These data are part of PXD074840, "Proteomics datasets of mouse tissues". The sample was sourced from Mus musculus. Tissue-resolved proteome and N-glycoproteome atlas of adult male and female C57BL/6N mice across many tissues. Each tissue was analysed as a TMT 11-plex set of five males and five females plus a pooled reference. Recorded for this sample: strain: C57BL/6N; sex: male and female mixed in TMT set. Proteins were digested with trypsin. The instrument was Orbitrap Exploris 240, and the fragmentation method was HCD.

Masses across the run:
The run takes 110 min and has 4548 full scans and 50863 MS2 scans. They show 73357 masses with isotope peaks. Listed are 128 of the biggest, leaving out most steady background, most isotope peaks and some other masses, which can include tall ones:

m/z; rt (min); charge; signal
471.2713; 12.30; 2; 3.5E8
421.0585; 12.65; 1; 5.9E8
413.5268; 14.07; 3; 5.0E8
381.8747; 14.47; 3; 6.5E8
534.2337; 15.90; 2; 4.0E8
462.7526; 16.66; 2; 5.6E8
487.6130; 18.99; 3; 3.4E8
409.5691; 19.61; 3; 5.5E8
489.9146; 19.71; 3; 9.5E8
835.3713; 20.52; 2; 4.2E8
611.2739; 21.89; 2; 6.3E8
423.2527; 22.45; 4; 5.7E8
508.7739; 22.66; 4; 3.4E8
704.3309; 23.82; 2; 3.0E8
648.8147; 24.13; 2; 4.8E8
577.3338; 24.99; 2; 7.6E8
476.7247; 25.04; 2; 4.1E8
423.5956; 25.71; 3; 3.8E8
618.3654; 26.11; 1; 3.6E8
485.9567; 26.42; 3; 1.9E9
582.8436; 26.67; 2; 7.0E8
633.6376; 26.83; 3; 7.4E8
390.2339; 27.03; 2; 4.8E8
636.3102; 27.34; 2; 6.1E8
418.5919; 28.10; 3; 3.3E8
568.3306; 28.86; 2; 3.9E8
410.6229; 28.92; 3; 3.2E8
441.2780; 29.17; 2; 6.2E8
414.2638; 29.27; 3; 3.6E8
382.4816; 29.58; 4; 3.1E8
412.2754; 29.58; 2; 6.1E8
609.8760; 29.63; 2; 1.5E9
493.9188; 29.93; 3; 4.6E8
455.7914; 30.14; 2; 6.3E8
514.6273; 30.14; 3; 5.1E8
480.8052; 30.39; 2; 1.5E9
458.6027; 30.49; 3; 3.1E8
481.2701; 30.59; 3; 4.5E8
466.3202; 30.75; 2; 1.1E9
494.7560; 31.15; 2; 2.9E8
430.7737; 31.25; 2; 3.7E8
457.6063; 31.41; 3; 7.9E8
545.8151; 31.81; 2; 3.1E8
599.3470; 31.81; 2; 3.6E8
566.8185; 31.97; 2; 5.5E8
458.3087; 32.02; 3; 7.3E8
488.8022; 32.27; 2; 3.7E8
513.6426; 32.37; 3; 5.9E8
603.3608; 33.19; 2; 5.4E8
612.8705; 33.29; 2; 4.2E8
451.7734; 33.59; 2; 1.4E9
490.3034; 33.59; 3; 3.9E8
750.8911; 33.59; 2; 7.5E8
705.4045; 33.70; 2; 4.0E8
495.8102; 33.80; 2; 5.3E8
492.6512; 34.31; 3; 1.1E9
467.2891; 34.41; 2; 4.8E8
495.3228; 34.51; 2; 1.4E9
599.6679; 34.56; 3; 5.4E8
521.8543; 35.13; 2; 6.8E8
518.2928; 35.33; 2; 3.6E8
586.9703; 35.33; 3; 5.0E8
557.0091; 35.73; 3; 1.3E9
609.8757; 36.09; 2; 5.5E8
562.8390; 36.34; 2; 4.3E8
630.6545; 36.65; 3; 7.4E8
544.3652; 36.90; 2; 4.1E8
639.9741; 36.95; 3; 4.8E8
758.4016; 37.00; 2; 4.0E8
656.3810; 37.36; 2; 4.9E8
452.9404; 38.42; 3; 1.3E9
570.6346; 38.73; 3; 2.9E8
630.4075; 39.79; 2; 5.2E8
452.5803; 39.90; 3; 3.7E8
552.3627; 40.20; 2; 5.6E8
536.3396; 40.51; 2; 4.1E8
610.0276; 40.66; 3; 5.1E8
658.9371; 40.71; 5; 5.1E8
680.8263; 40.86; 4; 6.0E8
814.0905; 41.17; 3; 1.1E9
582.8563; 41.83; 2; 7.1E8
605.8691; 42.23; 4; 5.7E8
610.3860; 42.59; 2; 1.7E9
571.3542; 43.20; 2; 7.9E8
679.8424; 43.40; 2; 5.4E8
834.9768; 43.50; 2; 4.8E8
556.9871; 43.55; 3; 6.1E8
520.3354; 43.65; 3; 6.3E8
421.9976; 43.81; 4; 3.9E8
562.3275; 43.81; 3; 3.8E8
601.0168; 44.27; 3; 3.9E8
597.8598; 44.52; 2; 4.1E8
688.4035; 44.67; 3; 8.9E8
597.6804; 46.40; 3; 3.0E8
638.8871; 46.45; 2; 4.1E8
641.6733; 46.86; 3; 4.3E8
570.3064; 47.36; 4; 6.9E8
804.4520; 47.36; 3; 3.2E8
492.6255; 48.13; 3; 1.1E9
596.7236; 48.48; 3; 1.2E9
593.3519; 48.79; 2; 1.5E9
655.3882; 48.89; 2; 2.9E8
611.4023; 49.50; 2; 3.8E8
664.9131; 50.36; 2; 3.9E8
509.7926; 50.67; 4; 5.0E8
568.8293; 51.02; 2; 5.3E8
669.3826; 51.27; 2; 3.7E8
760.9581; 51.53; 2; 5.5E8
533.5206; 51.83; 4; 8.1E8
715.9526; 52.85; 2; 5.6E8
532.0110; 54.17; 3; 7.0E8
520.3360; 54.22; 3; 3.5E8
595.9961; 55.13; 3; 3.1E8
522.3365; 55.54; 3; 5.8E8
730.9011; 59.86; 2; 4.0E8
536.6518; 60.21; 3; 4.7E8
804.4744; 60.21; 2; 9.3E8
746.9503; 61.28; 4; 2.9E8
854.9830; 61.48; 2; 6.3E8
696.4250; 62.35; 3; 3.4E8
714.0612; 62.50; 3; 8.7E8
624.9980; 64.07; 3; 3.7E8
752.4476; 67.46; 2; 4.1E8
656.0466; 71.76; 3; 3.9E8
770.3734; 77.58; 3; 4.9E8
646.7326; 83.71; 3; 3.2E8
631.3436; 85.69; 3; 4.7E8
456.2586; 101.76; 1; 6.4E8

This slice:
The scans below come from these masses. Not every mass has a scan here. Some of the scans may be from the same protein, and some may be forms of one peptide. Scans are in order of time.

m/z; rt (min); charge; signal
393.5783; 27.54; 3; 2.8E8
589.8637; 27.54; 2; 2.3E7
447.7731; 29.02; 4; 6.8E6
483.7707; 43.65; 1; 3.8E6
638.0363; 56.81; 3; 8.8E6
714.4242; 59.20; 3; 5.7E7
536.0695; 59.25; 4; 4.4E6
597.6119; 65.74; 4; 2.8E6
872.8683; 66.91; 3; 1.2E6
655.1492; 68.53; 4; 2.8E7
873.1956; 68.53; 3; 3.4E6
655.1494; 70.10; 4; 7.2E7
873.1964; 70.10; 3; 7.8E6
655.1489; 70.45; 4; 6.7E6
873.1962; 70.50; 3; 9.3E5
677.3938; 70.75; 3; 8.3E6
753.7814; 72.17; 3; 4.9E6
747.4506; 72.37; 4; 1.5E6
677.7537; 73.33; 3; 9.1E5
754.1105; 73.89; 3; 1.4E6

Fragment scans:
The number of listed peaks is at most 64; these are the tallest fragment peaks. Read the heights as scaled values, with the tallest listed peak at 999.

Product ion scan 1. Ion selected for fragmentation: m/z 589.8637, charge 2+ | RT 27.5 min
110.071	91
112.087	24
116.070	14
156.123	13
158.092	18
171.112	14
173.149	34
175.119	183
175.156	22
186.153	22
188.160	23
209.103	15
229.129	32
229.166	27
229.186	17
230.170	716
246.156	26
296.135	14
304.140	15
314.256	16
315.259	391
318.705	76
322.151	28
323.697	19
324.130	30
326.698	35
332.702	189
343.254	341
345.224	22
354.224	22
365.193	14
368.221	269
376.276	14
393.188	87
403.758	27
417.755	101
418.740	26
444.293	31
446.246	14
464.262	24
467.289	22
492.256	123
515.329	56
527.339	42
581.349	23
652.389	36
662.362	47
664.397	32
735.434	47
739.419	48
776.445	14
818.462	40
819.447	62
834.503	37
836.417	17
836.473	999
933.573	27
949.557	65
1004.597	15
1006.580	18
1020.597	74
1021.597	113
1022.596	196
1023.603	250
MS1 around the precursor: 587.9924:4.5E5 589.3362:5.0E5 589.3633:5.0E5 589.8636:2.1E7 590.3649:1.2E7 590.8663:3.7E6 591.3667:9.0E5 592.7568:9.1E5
What each peak is:
175.12	y1
246.16	y2
345.22	y3
444.29	y4
515.33	y5
652.39	y6
326.70	y6^2
739.42	y7
836.47	y8
418.74	y8^2
343.25	b1
527.34	b3
664.40	b4
332.70	b4^2
735.43	b5
368.22	b5^2
834.50	b6
417.76	b6^2
933.57	b7
467.29	b7^2
158.09	y1-NH3
229.13	y2-NH3
818.46	y8-H2O
819.45	y8-NH3
323.70	b4-H2O^2
315.26	a1
581.35	parent-NH3^2
171.11	int AV
209.10	int HA
296.14	int SHA
304.14	int PSH-H2O
322.15	int PSH
393.19	int PSHA
492.26	int PSHAV
110.07	imm. H
112.09	imm. R-NH3
230.17	intact tag
Candidate: [+229.1629]-IPSHAVVAR (firm)
Protein: Serotransferrin (Tf, Q921I1)

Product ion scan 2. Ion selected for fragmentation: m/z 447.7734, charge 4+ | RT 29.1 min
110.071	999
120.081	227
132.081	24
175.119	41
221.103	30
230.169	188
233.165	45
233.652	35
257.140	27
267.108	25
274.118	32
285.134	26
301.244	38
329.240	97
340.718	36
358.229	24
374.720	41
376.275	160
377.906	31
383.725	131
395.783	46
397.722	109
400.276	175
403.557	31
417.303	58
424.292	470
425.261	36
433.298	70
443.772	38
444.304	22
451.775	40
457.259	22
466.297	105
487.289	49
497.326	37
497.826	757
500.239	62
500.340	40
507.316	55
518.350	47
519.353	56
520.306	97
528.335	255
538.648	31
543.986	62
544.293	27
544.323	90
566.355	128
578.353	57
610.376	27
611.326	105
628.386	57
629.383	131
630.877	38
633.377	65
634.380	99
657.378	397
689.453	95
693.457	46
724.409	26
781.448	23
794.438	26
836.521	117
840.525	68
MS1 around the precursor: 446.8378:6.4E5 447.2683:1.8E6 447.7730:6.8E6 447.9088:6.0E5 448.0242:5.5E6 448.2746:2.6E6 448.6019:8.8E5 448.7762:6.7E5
What each peak is:
376.28	y1
433.30	y2
395.78	y3^2
424.29	y4^2
497.83	y5^2
566.36	y6^2
377.91	y6^3
630.88	y7^2
487.29	y9^3
329.24	b1
400.28	b2
528.34	b3
657.38	b4
794.44	b5
397.72	b5^2
301.24	a1
500.34	a3
629.38	a4
257.14	int HF-CO
267.11	int EH
285.13	int HF
110.07	imm. H
120.08	imm. F
230.17	intact tag
Candidate: [+229.1629]-VAQEHFGK[+229.1629]GK[+229.1629] (firm)
Protein: Serotransferrin (Tf, Q921I1)

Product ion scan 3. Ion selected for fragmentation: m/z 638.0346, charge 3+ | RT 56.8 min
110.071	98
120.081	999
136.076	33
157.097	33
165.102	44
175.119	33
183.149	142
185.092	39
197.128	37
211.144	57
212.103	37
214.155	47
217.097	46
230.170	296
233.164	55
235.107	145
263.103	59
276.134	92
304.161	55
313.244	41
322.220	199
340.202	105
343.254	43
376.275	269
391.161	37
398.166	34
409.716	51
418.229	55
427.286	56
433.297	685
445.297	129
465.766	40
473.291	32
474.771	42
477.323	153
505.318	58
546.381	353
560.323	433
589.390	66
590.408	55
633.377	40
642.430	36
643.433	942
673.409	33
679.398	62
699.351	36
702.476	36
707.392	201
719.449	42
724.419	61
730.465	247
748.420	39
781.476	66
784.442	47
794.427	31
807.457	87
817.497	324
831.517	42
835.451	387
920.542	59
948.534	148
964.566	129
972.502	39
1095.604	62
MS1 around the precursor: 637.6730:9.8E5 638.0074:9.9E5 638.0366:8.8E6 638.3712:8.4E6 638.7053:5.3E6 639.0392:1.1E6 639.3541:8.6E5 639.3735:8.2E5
What each peak is:
376.28	y1
433.30	y2
546.38	y3
643.43	y4
322.22	y4^2
730.47	y5
817.50	y6
964.57	y7
445.30	b2
560.32	b3
707.39	b4
835.45	b5
418.23	b5^2
948.53	b6
474.77	b6^2
1095.60	b7
427.29	b2-H2O
409.72	b5-NH3^2
465.77	b6-H2O^2
679.40	a4
807.46	a5
920.54	a6
157.10	int SP-CO
183.15	int PL-CO
185.09	int SP
211.14	int PL
217.10	int FS-H2O
235.11	int FS
263.10	int DF
276.13	int FQ
391.16	int DFQ
473.29	int K[+229.1629]D
748.42	int K[+229.1629]DFQ
120.08	imm. F
230.17	intact tag
Candidate: SK[+229.1629]DFQLFSSPLGK[+229.1629] (firm)
Protein: Serotransferrin (Tf, Q921I1)

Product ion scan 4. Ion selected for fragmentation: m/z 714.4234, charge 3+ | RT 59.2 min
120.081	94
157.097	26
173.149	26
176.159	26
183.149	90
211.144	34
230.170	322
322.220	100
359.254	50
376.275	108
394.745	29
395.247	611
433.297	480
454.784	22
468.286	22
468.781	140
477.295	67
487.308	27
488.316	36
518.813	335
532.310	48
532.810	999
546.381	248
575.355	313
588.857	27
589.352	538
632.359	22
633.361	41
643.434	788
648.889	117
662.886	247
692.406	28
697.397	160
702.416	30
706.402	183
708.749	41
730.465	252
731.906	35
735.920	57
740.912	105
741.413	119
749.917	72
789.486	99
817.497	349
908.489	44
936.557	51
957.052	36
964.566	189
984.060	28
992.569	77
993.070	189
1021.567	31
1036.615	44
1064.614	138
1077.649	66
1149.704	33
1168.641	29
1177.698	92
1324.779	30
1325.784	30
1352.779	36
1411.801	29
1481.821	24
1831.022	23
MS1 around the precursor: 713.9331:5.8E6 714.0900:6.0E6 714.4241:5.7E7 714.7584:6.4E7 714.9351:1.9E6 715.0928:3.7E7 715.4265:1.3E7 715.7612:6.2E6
Against scan 3, the neutral mass is about 229.17 Da heavier. The peaks in common include scan 3's y1, y2, y3, y4, y4^2, y5, y6 and y7. Shifted by that mass, divided by the ion's charge: that scan's b3 to 789.49, b4 to 936.56, b5 to 1064.61, b5^2 to 532.81, b6 to 1177.70.
What each peak is:
376.28	y1
433.30	y2
546.38	y3
643.43	y4
322.22	y4^2
730.47	y5
817.50	y6
964.57	y7
1077.65	y8
1352.78	y10
789.49	b3
395.25	b3^2
936.56	b4
468.78	b4^2
1064.61	b5
532.81	b5^2
1177.70	b6
589.35	b6^2
662.89	b7^2
1411.80	b8
706.40	b8^2
749.92	b9^2
697.40	b8-H2O^2
740.91	b9-H2O^2
1036.62	a5
1149.70	a6
708.75	parent-NH3^3
183.15	int PL-CO
211.14	int PL
120.08	imm. F
230.17	intact tag
741.41	b9-H2O^2 13C
Candidate: [+229.1629]-SK[+229.1629]DFQLFSSPLGK[+229.1629] (firm)
Protein: Serotransferrin (Tf, Q921I1)

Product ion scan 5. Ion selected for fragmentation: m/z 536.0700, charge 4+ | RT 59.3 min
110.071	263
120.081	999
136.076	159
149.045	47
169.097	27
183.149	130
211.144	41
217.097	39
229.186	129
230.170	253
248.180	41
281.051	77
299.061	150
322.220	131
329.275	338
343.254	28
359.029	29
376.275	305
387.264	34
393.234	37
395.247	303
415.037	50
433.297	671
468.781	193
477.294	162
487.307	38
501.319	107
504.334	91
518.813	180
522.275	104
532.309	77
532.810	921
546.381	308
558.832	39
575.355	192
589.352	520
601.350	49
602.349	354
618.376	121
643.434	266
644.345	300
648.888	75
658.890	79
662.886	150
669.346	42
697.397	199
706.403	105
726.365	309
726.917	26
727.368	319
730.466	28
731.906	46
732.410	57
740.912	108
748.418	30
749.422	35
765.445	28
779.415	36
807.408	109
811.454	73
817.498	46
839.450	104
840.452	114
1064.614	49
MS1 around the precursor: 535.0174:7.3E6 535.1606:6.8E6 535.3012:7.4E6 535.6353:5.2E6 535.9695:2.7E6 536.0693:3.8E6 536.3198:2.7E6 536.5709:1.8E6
Same neutral mass as scan 4, in a different charge state and at about the same time. The peaks in common include that scan's b8^2, y1, y2, y3, y4, y4^2, y5 and y6.
What each peak is:
376.28	y1
433.30	y2
546.38	y3
643.43	y4
322.22	y4^2
730.47	y5
817.50	y6
395.25	b3^2
468.78	b4^2
1064.61	b5
532.81	b5^2
589.35	b6^2
662.89	b7^2
706.40	b8^2
697.40	b8-H2O^2
740.91	b9-H2O^2
183.15	int PL-CO
211.14	int PL
748.42	int K[+229.1629]DFQ
120.08	imm. F
230.17	intact tag
Candidate: [+229.1629]-SK[+229.1629]DFQLFSSPLGK[+229.1629] (firm)
Protein: Serotransferrin (Tf, Q921I1)

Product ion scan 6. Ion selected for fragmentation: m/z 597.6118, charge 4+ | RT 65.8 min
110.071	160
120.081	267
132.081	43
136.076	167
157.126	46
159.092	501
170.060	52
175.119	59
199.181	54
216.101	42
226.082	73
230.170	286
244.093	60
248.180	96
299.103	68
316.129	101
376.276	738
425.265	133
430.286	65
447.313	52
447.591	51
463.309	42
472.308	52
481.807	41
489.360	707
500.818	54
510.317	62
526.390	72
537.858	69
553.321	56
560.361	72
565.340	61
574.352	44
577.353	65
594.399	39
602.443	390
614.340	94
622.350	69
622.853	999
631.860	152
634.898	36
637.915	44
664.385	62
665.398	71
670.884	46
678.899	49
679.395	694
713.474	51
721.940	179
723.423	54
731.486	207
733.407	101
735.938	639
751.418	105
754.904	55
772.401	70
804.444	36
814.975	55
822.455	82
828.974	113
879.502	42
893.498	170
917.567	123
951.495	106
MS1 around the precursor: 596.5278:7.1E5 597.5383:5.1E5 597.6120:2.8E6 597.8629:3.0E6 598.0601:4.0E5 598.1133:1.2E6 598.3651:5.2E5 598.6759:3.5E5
What each peak is:
376.28	y1
489.36	y2
602.44	y3
731.49	y4
917.57	y5
472.31	b2
500.82	b5^2
565.34	b6^2
622.85	b7^2
679.40	b8^2
735.94	b9^2
828.97	b10^2
893.50	b11^2
713.47	y4-H2O
614.34	b7-NH3^2
670.88	b8-NH3^2
316.13	int WE
159.09	imm. W
230.17	intact tag
Candidate: [+229.1629]-KNNGK[+229.1629]EDLIWEILK[+229.1629] (fair); else K[+229.1629]NNGK[+229.1629]EDLIWEILK[+229.1629] (speculative)
Protein: Serotransferrin (Tf, Q921I1)

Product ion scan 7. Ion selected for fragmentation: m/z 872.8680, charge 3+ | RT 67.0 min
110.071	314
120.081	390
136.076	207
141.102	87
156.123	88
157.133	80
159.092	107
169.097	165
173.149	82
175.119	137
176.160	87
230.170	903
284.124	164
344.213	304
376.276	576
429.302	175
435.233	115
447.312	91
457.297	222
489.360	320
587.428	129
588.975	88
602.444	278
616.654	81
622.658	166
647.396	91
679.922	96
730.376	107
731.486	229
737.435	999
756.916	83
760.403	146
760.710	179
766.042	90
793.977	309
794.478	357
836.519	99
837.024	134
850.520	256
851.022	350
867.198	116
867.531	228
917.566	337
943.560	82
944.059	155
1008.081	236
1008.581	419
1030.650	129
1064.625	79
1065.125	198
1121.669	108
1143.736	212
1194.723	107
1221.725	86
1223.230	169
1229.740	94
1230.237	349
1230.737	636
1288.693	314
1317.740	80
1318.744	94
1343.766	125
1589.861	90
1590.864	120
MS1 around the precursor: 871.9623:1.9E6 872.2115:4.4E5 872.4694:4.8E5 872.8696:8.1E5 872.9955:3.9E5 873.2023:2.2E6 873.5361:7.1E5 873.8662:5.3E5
What each peak is:
376.28	y1
489.36	y2
602.44	y3
731.49	y4
917.57	y5
1030.65	y6
1143.74	y7
587.43	b1
679.92	b6^2
737.44	b7^2
793.98	b8^2
850.52	b9^2
943.56	b10^2
1008.08	b11^2
1064.63	b12^2
867.20	parent-NH3^3
159.09	imm. W
230.17	intact tag
794.48	b8^2 13C
851.02	b9^2 13C
867.53	parent-NH3^3 13C
944.06	b10^2 13C
1008.58	b11^2 13C
Candidate: [+229.1629]-K[+229.1629]NNGK[+229.1629]EDLIWEILK[+229.1629] (firm)
Protein: Serotransferrin (Tf, Q921I1)

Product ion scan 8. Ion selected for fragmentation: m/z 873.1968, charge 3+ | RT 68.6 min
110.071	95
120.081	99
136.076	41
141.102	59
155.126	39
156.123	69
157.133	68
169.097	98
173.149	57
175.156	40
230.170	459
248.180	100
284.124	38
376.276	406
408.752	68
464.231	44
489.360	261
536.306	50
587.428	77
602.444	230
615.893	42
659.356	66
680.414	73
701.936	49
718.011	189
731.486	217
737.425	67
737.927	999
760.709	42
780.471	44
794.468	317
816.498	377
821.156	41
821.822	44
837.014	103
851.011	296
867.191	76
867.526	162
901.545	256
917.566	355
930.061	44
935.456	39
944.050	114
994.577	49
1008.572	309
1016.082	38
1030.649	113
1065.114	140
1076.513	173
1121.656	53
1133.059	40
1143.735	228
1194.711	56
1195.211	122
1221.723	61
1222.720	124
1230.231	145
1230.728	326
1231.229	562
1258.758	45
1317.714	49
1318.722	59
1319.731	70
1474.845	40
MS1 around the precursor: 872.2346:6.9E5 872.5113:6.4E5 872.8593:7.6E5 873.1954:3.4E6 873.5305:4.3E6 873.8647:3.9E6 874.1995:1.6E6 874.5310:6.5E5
Relative to scan 7, this peptide measures about 0.99 Da heavier. The peaks in common include scan 7's b1, y1, y2, y3, y4, y5, y6 and y7. Shifted by that mass, divided by the ion's charge: scan 7's b6^2 to 680.41, b7^2 to 737.93, b8^2 to 794.47, b9^2 to 851.01, b10^2 to 944.05.
What each peak is:
376.28	y1
489.36	y2
602.44	y3
731.49	y4
917.57	y5
1030.65	y6
1143.74	y7
1258.76	y8
901.55	y11^2
1016.08	y13^2
587.43	b1
816.50	b3
408.75	b3^2
615.89	b5^2
680.41	b6^2
1474.85	b7
737.93	b7^2
794.47	b8^2
851.01	b9^2
944.05	b10^2
1008.57	b11^2
1065.11	b12^2
1121.66	b13^2
867.19	parent-H2O^3
867.53	parent-NH3^3
659.36	int N[+0.9840]GK[+229.1629]E
230.17	intact tag
Candidate: [+229.1629]-K[+229.1629]NN[+0.9840]GK[+229.1629]EDLIWEILK[+229.1629] (firm)
Protein: Serotransferrin (Tf, Q921I1)

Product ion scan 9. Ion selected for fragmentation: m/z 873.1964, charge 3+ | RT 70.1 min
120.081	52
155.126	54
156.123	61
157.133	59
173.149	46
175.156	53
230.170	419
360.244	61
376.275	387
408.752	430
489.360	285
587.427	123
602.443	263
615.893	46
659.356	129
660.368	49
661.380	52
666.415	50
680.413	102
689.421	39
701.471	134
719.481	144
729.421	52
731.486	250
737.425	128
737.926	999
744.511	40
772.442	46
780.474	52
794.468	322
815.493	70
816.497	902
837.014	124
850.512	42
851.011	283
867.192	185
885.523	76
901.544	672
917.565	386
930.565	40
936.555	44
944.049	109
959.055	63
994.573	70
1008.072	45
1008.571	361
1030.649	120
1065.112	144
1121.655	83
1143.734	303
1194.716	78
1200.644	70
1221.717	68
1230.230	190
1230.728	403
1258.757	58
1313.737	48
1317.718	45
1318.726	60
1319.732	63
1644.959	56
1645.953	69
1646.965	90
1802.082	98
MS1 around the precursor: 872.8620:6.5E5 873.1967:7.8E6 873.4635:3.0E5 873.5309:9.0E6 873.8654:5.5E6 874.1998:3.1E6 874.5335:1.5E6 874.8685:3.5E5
The same precursor as scan 8. The peaks in common include that scan's y2, y3, y4, y5, y6, y7, y8 and y11^2.
What each peak is:
376.28	y1
489.36	y2
602.44	y3
731.49	y4
917.57	y5
1030.65	y6
1143.73	y7
1258.76	y8
1802.08	y11
901.54	y11^2
959.06	y12^2
587.43	b1
701.47	b2
816.50	b3
408.75	b3^2
615.89	b5^2
680.41	b6^2
737.93	b7^2
794.47	b8^2
851.01	b9^2
944.05	b10^2
1008.57	b11^2
1065.11	b12^2
1121.66	b13^2
867.19	parent-H2O^3
659.36	int N[+0.9840]GK[+229.1629]E
230.17	intact tag
Candidate: [+229.1629]-K[+229.1629]NN[+0.9840]GK[+229.1629]EDLIWEILK[+229.1629] (firm)
Protein: Serotransferrin (Tf, Q921I1)

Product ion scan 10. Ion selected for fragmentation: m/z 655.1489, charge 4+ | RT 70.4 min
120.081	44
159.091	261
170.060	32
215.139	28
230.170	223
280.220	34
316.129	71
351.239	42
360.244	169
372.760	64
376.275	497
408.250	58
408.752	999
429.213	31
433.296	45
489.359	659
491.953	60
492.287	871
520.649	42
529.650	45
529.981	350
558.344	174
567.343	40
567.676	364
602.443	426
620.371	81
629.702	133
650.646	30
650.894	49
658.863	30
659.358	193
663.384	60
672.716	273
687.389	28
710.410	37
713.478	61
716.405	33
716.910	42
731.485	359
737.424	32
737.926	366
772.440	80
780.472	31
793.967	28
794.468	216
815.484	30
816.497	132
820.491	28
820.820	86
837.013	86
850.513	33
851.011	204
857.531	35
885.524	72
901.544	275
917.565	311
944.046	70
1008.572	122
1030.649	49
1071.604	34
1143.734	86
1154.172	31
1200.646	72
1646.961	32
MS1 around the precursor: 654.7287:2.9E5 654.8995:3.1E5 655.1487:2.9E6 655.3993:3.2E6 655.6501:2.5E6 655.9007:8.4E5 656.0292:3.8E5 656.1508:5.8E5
The same neutral mass as scan 9, in a different charge state and at about the same time. The peaks in common include scan 9's y1, y2, y3, y4, y5, y6, y7 and y11^2.
What each peak is:
376.28	y1
489.36	y2
602.44	y3
731.49	y4
917.57	y5
1030.65	y6
1143.73	y7
901.54	y11^2
351.24	b2^2
816.50	b3
408.75	b3^2
737.93	b7^2
492.29	b7^3
794.47	b8^2
529.98	b8^3
851.01	b9^2
567.68	b9^3
944.05	b10^2
629.70	b10^3
1008.57	b11^2
672.72	b11^3
710.41	b12^3
713.48	y4-H2O
650.65	parent-H2O^4
650.89	parent-NH3^4
316.13	int WE
429.21	int IWE
659.36	int N[+0.9840]GK[+229.1629]E
159.09	imm. W
230.17	intact tag
Candidate: [+229.1629]-K[+229.1629]NN[+0.9840]GK[+229.1629]EDLIWEILK[+229.1629] (firm)
Protein: Serotransferrin (Tf, Q921I1)

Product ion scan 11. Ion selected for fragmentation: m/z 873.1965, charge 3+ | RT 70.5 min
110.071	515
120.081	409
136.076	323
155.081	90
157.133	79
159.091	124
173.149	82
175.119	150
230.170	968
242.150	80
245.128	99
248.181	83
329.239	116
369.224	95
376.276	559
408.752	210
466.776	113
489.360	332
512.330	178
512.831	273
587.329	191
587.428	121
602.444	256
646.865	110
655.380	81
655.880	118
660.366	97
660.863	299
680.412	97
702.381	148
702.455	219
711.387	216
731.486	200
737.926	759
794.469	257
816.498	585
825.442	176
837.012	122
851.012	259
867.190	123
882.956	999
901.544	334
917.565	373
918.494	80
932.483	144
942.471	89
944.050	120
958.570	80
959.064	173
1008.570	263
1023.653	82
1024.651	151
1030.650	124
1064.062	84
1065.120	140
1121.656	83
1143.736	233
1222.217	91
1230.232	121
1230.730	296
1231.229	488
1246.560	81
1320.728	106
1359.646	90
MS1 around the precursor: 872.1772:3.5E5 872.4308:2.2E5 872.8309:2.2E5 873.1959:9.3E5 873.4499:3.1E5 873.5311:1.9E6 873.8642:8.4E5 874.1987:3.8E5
The same precursor as scan 9 and at about the same time. Shared peaks include that scan's y2, y3, y4, y5, y6, y7, y11^2 and y12^2.
What each peak is:
376.28	y1
489.36	y2
602.44	y3
731.49	y4
917.57	y5
1030.65	y6
1143.74	y7
901.54	y11^2
959.06	y12^2
587.43	b1
816.50	b3
408.75	b3^2
680.41	b6^2
737.93	b7^2
794.47	b8^2
851.01	b9^2
944.05	b10^2
1008.57	b11^2
1065.12	b12^2
1121.66	b13^2
867.19	parent-H2O^3
159.09	imm. W
230.17	intact tag
Candidate: [+229.1629]-K[+229.1629]NN[+0.9840]GK[+229.1629]EDLIWEILK[+229.1629] (tentative); else [+229.1629]-K[+229.1629]N[+0.9840]NGK[+229.1629]EDLIWEILK[+229.1629] (speculative)
Protein: Serotransferrin (Tf, Q921I1)

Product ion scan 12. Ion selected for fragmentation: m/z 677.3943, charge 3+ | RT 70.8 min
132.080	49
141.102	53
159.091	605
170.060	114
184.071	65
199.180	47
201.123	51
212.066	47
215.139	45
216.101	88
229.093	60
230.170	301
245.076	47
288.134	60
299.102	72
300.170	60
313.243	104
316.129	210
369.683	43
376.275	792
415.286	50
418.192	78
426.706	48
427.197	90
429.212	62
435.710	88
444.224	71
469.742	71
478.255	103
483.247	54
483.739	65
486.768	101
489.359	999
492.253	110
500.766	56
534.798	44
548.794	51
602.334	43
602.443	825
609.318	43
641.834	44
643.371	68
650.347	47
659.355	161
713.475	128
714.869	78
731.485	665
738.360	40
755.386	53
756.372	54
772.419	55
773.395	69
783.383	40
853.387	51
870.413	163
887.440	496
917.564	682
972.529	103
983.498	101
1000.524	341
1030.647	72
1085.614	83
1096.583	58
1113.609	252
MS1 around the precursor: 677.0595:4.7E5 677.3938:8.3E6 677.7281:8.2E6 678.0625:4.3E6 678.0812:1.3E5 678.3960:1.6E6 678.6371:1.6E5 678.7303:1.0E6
Against scan 7, the neutral mass is about 586.42 Da lighter. Shared peaks include that scan's y1, y2, y3, y4, y5 and y6. Shifted by that mass, divided by the ion's charge: that scan's b7^2 to 444.22 (b6^2 here), b8^2 to 500.77 (b7^2 here), b10^2 to 650.35 (b9^2 here), b11^2 to 714.87 (b10^2 here).
What each peak is:
376.28	y1
489.36	y2
602.44	y3
731.49	y4
917.56	y5
1030.65	y6
229.09	b2
643.37	b4
772.42	b5
887.44	b6
444.22	b6^2
1000.52	b7
500.77	b7^2
1113.61	b8
650.35	b9^2
714.87	b10^2
713.48	y4-H2O
212.07	b2-NH3
755.39	b5-NH3
870.41	b6-NH3
435.71	b6-NH3^2
983.50	b7-NH3
492.25	b7-NH3^2
1096.58	b8-NH3
548.79	b8-NH3^2
641.83	b9-NH3^2
972.53	a7
1085.61	a8
245.08	int ED
288.13	int WE-CO
300.17	int IW
316.13	int WE
415.29	int GK[+229.1629]
429.21	int IWE
602.33	int K[+229.1629]ED
659.36	int GK[+229.1629]ED
159.09	imm. W
230.17	intact tag
Candidate: NNGK[+229.1629]EDLIWEILK[+229.1629] (firm)
Protein: Serotransferrin (Tf, Q921I1)

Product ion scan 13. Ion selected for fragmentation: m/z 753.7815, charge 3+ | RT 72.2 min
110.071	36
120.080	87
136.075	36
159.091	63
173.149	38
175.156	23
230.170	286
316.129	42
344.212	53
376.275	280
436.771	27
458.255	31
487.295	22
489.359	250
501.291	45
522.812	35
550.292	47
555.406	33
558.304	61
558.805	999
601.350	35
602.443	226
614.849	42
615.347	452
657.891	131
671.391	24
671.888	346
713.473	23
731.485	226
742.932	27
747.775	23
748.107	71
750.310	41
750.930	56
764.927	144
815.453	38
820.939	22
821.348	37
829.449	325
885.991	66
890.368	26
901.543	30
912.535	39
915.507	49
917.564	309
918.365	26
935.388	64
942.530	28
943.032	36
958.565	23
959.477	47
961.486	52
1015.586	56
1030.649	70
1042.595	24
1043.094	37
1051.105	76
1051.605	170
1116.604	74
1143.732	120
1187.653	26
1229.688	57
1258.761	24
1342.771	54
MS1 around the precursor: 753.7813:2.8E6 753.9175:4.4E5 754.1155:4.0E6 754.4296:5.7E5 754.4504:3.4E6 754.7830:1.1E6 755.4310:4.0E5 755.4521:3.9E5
Against scan 12, this peptide measures about 229.16 Da heavier. The peaks in common include that scan's y1, y2, y3, y4, y5 and y6. Shifted by that mass, divided by the ion's charge: that scan's b2 to 458.26, b6 to 1116.60, b6^2 to 558.81, b7 to 1229.69, b7^2 to 615.35.
What each peak is:
376.28	y1
489.36	y2
602.44	y3
731.49	y4
917.56	y5
1030.65	y6
1143.73	y7
1258.76	y8
901.54	y11^2
958.57	y12^2
344.21	b1
458.26	b2
436.77	b4^2
501.29	b5^2
1116.60	b6
558.81	b6^2
1229.69	b7
615.35	b7^2
1342.77	b8
671.89	b8^2
764.93	b9^2
829.45	b10^2
885.99	b11^2
942.53	b12^2
713.47	y4-H2O
550.29	b6-NH3^2
820.94	b10-NH3^2
747.78	parent-H2O^3
748.11	parent-NH3^3
316.13	int WE
159.09	imm. W
230.17	intact tag
943.03	b12^2 13C
Candidate: [+229.1629]-NNGK[+229.1629]EDLIWEILK[+229.1629] (firm)
Protein: Serotransferrin (Tf, Q921I1)

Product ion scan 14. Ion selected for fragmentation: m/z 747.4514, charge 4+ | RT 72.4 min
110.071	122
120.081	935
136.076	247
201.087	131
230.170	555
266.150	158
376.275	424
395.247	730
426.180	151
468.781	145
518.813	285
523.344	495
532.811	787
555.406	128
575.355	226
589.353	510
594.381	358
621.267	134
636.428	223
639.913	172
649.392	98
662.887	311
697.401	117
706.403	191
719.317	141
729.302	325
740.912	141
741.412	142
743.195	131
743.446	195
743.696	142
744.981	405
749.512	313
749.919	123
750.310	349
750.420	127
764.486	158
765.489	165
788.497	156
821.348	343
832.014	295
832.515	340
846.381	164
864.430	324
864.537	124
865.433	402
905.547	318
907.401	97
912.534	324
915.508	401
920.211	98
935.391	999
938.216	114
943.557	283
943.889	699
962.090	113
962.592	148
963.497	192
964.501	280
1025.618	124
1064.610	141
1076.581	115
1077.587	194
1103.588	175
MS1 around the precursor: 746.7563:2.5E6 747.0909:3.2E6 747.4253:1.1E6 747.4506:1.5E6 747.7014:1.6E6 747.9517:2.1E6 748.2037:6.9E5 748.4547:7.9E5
Compared with scan 5, the neutral mass is about 845.53 Da heavier. Shared peaks include scan 5's b3^2, b4^2, b5, b5^2, b6^2, b7^2, b8^2 and y1. Moved by the same mass, divided by the ion's charge: that scan's y4^2 to 744.98 (y9^2 here).
What each peak is:
376.28	y1
523.34	y2
636.43	y3
749.51	y4
864.54	y5
639.91	y7^2
744.98	y9^2
788.50	y10^2
832.01	y11^2
905.55	y12^2
962.09	y13^2
395.25	b3^2
468.78	b4^2
1064.61	b5
532.81	b5^2
589.35	b6^2
662.89	b7^2
706.40	b8^2
749.92	b9^2
697.40	b8-H2O^2
740.91	b9-H2O^2
741.41	b9-NH3^2
743.20	parent-NH3^4
120.08	imm. F
230.17	intact tag
743.45	parent-NH3^4 13C
743.70	parent-NH3^4 13C2
750.42	b9^2 13C
832.52	y11^2 13C
962.59	y13^2 13C
Candidate: [+229.1629]-SK[+229.1629]DFQLFSSPLGK[+229.1629]DLLFK[+229.1629] (firm)
Protein: Serotransferrin (Tf, Q921I1)
Probable co-eluting peptide: [+229.1629]-EYGGLDVLVNNAGIAFK[+229.1629], charge 3, m/z 746.76; its peaks: y3 594.38, y5 764.49, b6 864.43, b7 963.50, b8 1076.58

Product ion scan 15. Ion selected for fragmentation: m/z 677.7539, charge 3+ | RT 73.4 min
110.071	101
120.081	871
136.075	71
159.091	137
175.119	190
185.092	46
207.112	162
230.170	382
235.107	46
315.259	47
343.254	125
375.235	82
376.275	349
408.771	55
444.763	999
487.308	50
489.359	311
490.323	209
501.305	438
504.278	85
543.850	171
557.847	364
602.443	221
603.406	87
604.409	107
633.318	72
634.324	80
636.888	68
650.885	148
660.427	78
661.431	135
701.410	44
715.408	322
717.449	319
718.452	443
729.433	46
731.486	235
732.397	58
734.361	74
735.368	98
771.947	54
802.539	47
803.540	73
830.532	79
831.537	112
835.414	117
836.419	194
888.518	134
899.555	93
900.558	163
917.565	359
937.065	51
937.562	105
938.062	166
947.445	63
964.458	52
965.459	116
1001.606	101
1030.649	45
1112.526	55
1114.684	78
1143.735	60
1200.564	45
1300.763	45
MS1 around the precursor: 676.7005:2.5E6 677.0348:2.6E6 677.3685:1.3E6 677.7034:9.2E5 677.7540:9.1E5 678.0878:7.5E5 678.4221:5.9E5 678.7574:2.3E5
Compared with scan 12, this peptide measures about 1.08 Da heavier. The peaks in common include scan 12's y1, y2, y3, y4, y5 and y6. Moved by the same mass, divided by the ion's charge: scan 12's b6 to 888.52 (b4 here), b6^2 to 444.76 (b4^2 here), b7 to 1001.61 (b5 here), b7^2 to 501.31 (b5^2 here), b8 to 1114.68 (b6 here).
What each peak is:
376.28	y1
489.36	y2
602.44	y3
731.49	y4
917.57	y5
1030.65	y6
1143.74	y7
888.52	b4
444.76	b4^2
1001.61	b5
501.31	b5^2
1114.68	b6
557.85	b6^2
1300.76	b7
650.89	b7^2
715.41	b8^2
771.95	b9^2
899.56	y5-H2O
487.31	int K[+229.1629]E
159.09	imm. W
230.17	intact tag
Candidate: [+229.1629]-GK[+229.1629]EDLIWEILK[+229.1629] (firm)
Protein: Serotransferrin (Tf, Q921I1)

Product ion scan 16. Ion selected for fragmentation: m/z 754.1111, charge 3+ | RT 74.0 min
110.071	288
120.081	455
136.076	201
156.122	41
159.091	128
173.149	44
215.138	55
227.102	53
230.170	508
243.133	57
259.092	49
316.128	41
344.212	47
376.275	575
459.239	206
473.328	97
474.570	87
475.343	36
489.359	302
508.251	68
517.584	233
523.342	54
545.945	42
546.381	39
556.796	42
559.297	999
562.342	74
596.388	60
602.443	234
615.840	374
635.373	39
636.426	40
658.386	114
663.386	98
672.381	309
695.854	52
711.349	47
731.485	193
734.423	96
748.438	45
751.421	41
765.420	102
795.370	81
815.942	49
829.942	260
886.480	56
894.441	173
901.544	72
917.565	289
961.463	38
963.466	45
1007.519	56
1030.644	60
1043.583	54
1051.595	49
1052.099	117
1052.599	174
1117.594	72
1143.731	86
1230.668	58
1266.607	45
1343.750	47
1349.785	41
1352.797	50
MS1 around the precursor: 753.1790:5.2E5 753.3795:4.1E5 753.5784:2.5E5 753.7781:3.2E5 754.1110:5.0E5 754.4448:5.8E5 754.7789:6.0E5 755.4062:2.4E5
Relative to scan 13, the neutral mass is about 0.99 Da heavier. Recurring here: that scan's y1, y2, y3, y4, y5, y6, y7 and y11^2. Moved by the same mass, divided by the ion's charge: that scan's b2 to 459.24, b6 to 1117.59, b6^2 to 559.30, b7 to 1230.67, b7^2 to 615.84.
What each peak is:
376.28	y1
489.36	y2
602.44	y3
731.49	y4
917.57	y5
1030.64	y6
1143.73	y7
901.54	y11^2
344.21	b1
459.24	b2
1117.59	b6
559.30	b6^2
1230.67	b7
615.84	b7^2
1343.75	b8
672.38	b8^2
765.42	b9^2
829.94	b10^2
886.48	b11^2
748.44	parent-NH3^3
215.14	int EI-CO
243.13	int EI
316.13	int WE
159.09	imm. W
230.17	intact tag
Candidate: [+229.1629]-NN[+0.9840]GK[+229.1629]EDLIWEILK[+229.1629] (firm)
Protein: Serotransferrin (Tf, Q921I1)

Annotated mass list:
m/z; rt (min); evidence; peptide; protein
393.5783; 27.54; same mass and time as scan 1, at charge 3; [+229.1629]-IPSHAVVAR; Tf
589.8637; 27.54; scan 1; [+229.1629]-IPSHAVVAR; Tf
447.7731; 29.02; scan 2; [+229.1629]-VAQEHFGK[+229.1629]GK[+229.1629]; Tf
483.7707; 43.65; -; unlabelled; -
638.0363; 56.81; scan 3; SK[+229.1629]DFQLFSSPLGK[+229.1629]; Tf
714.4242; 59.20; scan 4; [+229.1629]-SK[+229.1629]DFQLFSSPLGK[+229.1629]; Tf
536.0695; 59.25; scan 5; [+229.1629]-SK[+229.1629]DFQLFSSPLGK[+229.1629]; Tf
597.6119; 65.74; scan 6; [+229.1629]-KNNGK[+229.1629]EDLIWEILK[+229.1629] (site uncertain); Tf
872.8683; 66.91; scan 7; [+229.1629]-K[+229.1629]NNGK[+229.1629]EDLIWEILK[+229.1629]; Tf
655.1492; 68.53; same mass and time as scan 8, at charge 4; [+229.1629]-K[+229.1629]NN[+0.9840]GK[+229.1629]EDLIWEILK[+229.1629]; Tf
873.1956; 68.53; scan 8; [+229.1629]-K[+229.1629]NN[+0.9840]GK[+229.1629]EDLIWEILK[+229.1629]; Tf
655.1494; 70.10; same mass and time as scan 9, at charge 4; [+229.1629]-K[+229.1629]NN[+0.9840]GK[+229.1629]EDLIWEILK[+229.1629]; Tf
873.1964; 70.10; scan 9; [+229.1629]-K[+229.1629]NN[+0.9840]GK[+229.1629]EDLIWEILK[+229.1629]; Tf
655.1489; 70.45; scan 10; [+229.1629]-K[+229.1629]NN[+0.9840]GK[+229.1629]EDLIWEILK[+229.1629]; Tf
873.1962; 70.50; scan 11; [+229.1629]-K[+229.1629]NN[+0.9840]GK[+229.1629]EDLIWEILK[+229.1629] (site uncertain); Tf
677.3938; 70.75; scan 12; NNGK[+229.1629]EDLIWEILK[+229.1629]; Tf
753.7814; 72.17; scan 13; [+229.1629]-NNGK[+229.1629]EDLIWEILK[+229.1629]; Tf
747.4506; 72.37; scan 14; [+229.1629]-SK[+229.1629]DFQLFSSPLGK[+229.1629]DLLFK[+229.1629]; Tf
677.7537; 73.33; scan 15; [+229.1629]-GK[+229.1629]EDLIWEILK[+229.1629]; Tf
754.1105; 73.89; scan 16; [+229.1629]-NN[+0.9840]GK[+229.1629]EDLIWEILK[+229.1629]; Tf

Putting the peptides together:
- Scans 1, 2, 3, 4, 5, 6, 7, 8, 9, 10, 11, 12, 13, 14, 15 and 16: 7 peptides of Serotransferrin (Tf, Q921I1). These scans cover residues 265-315 of its 697 residues.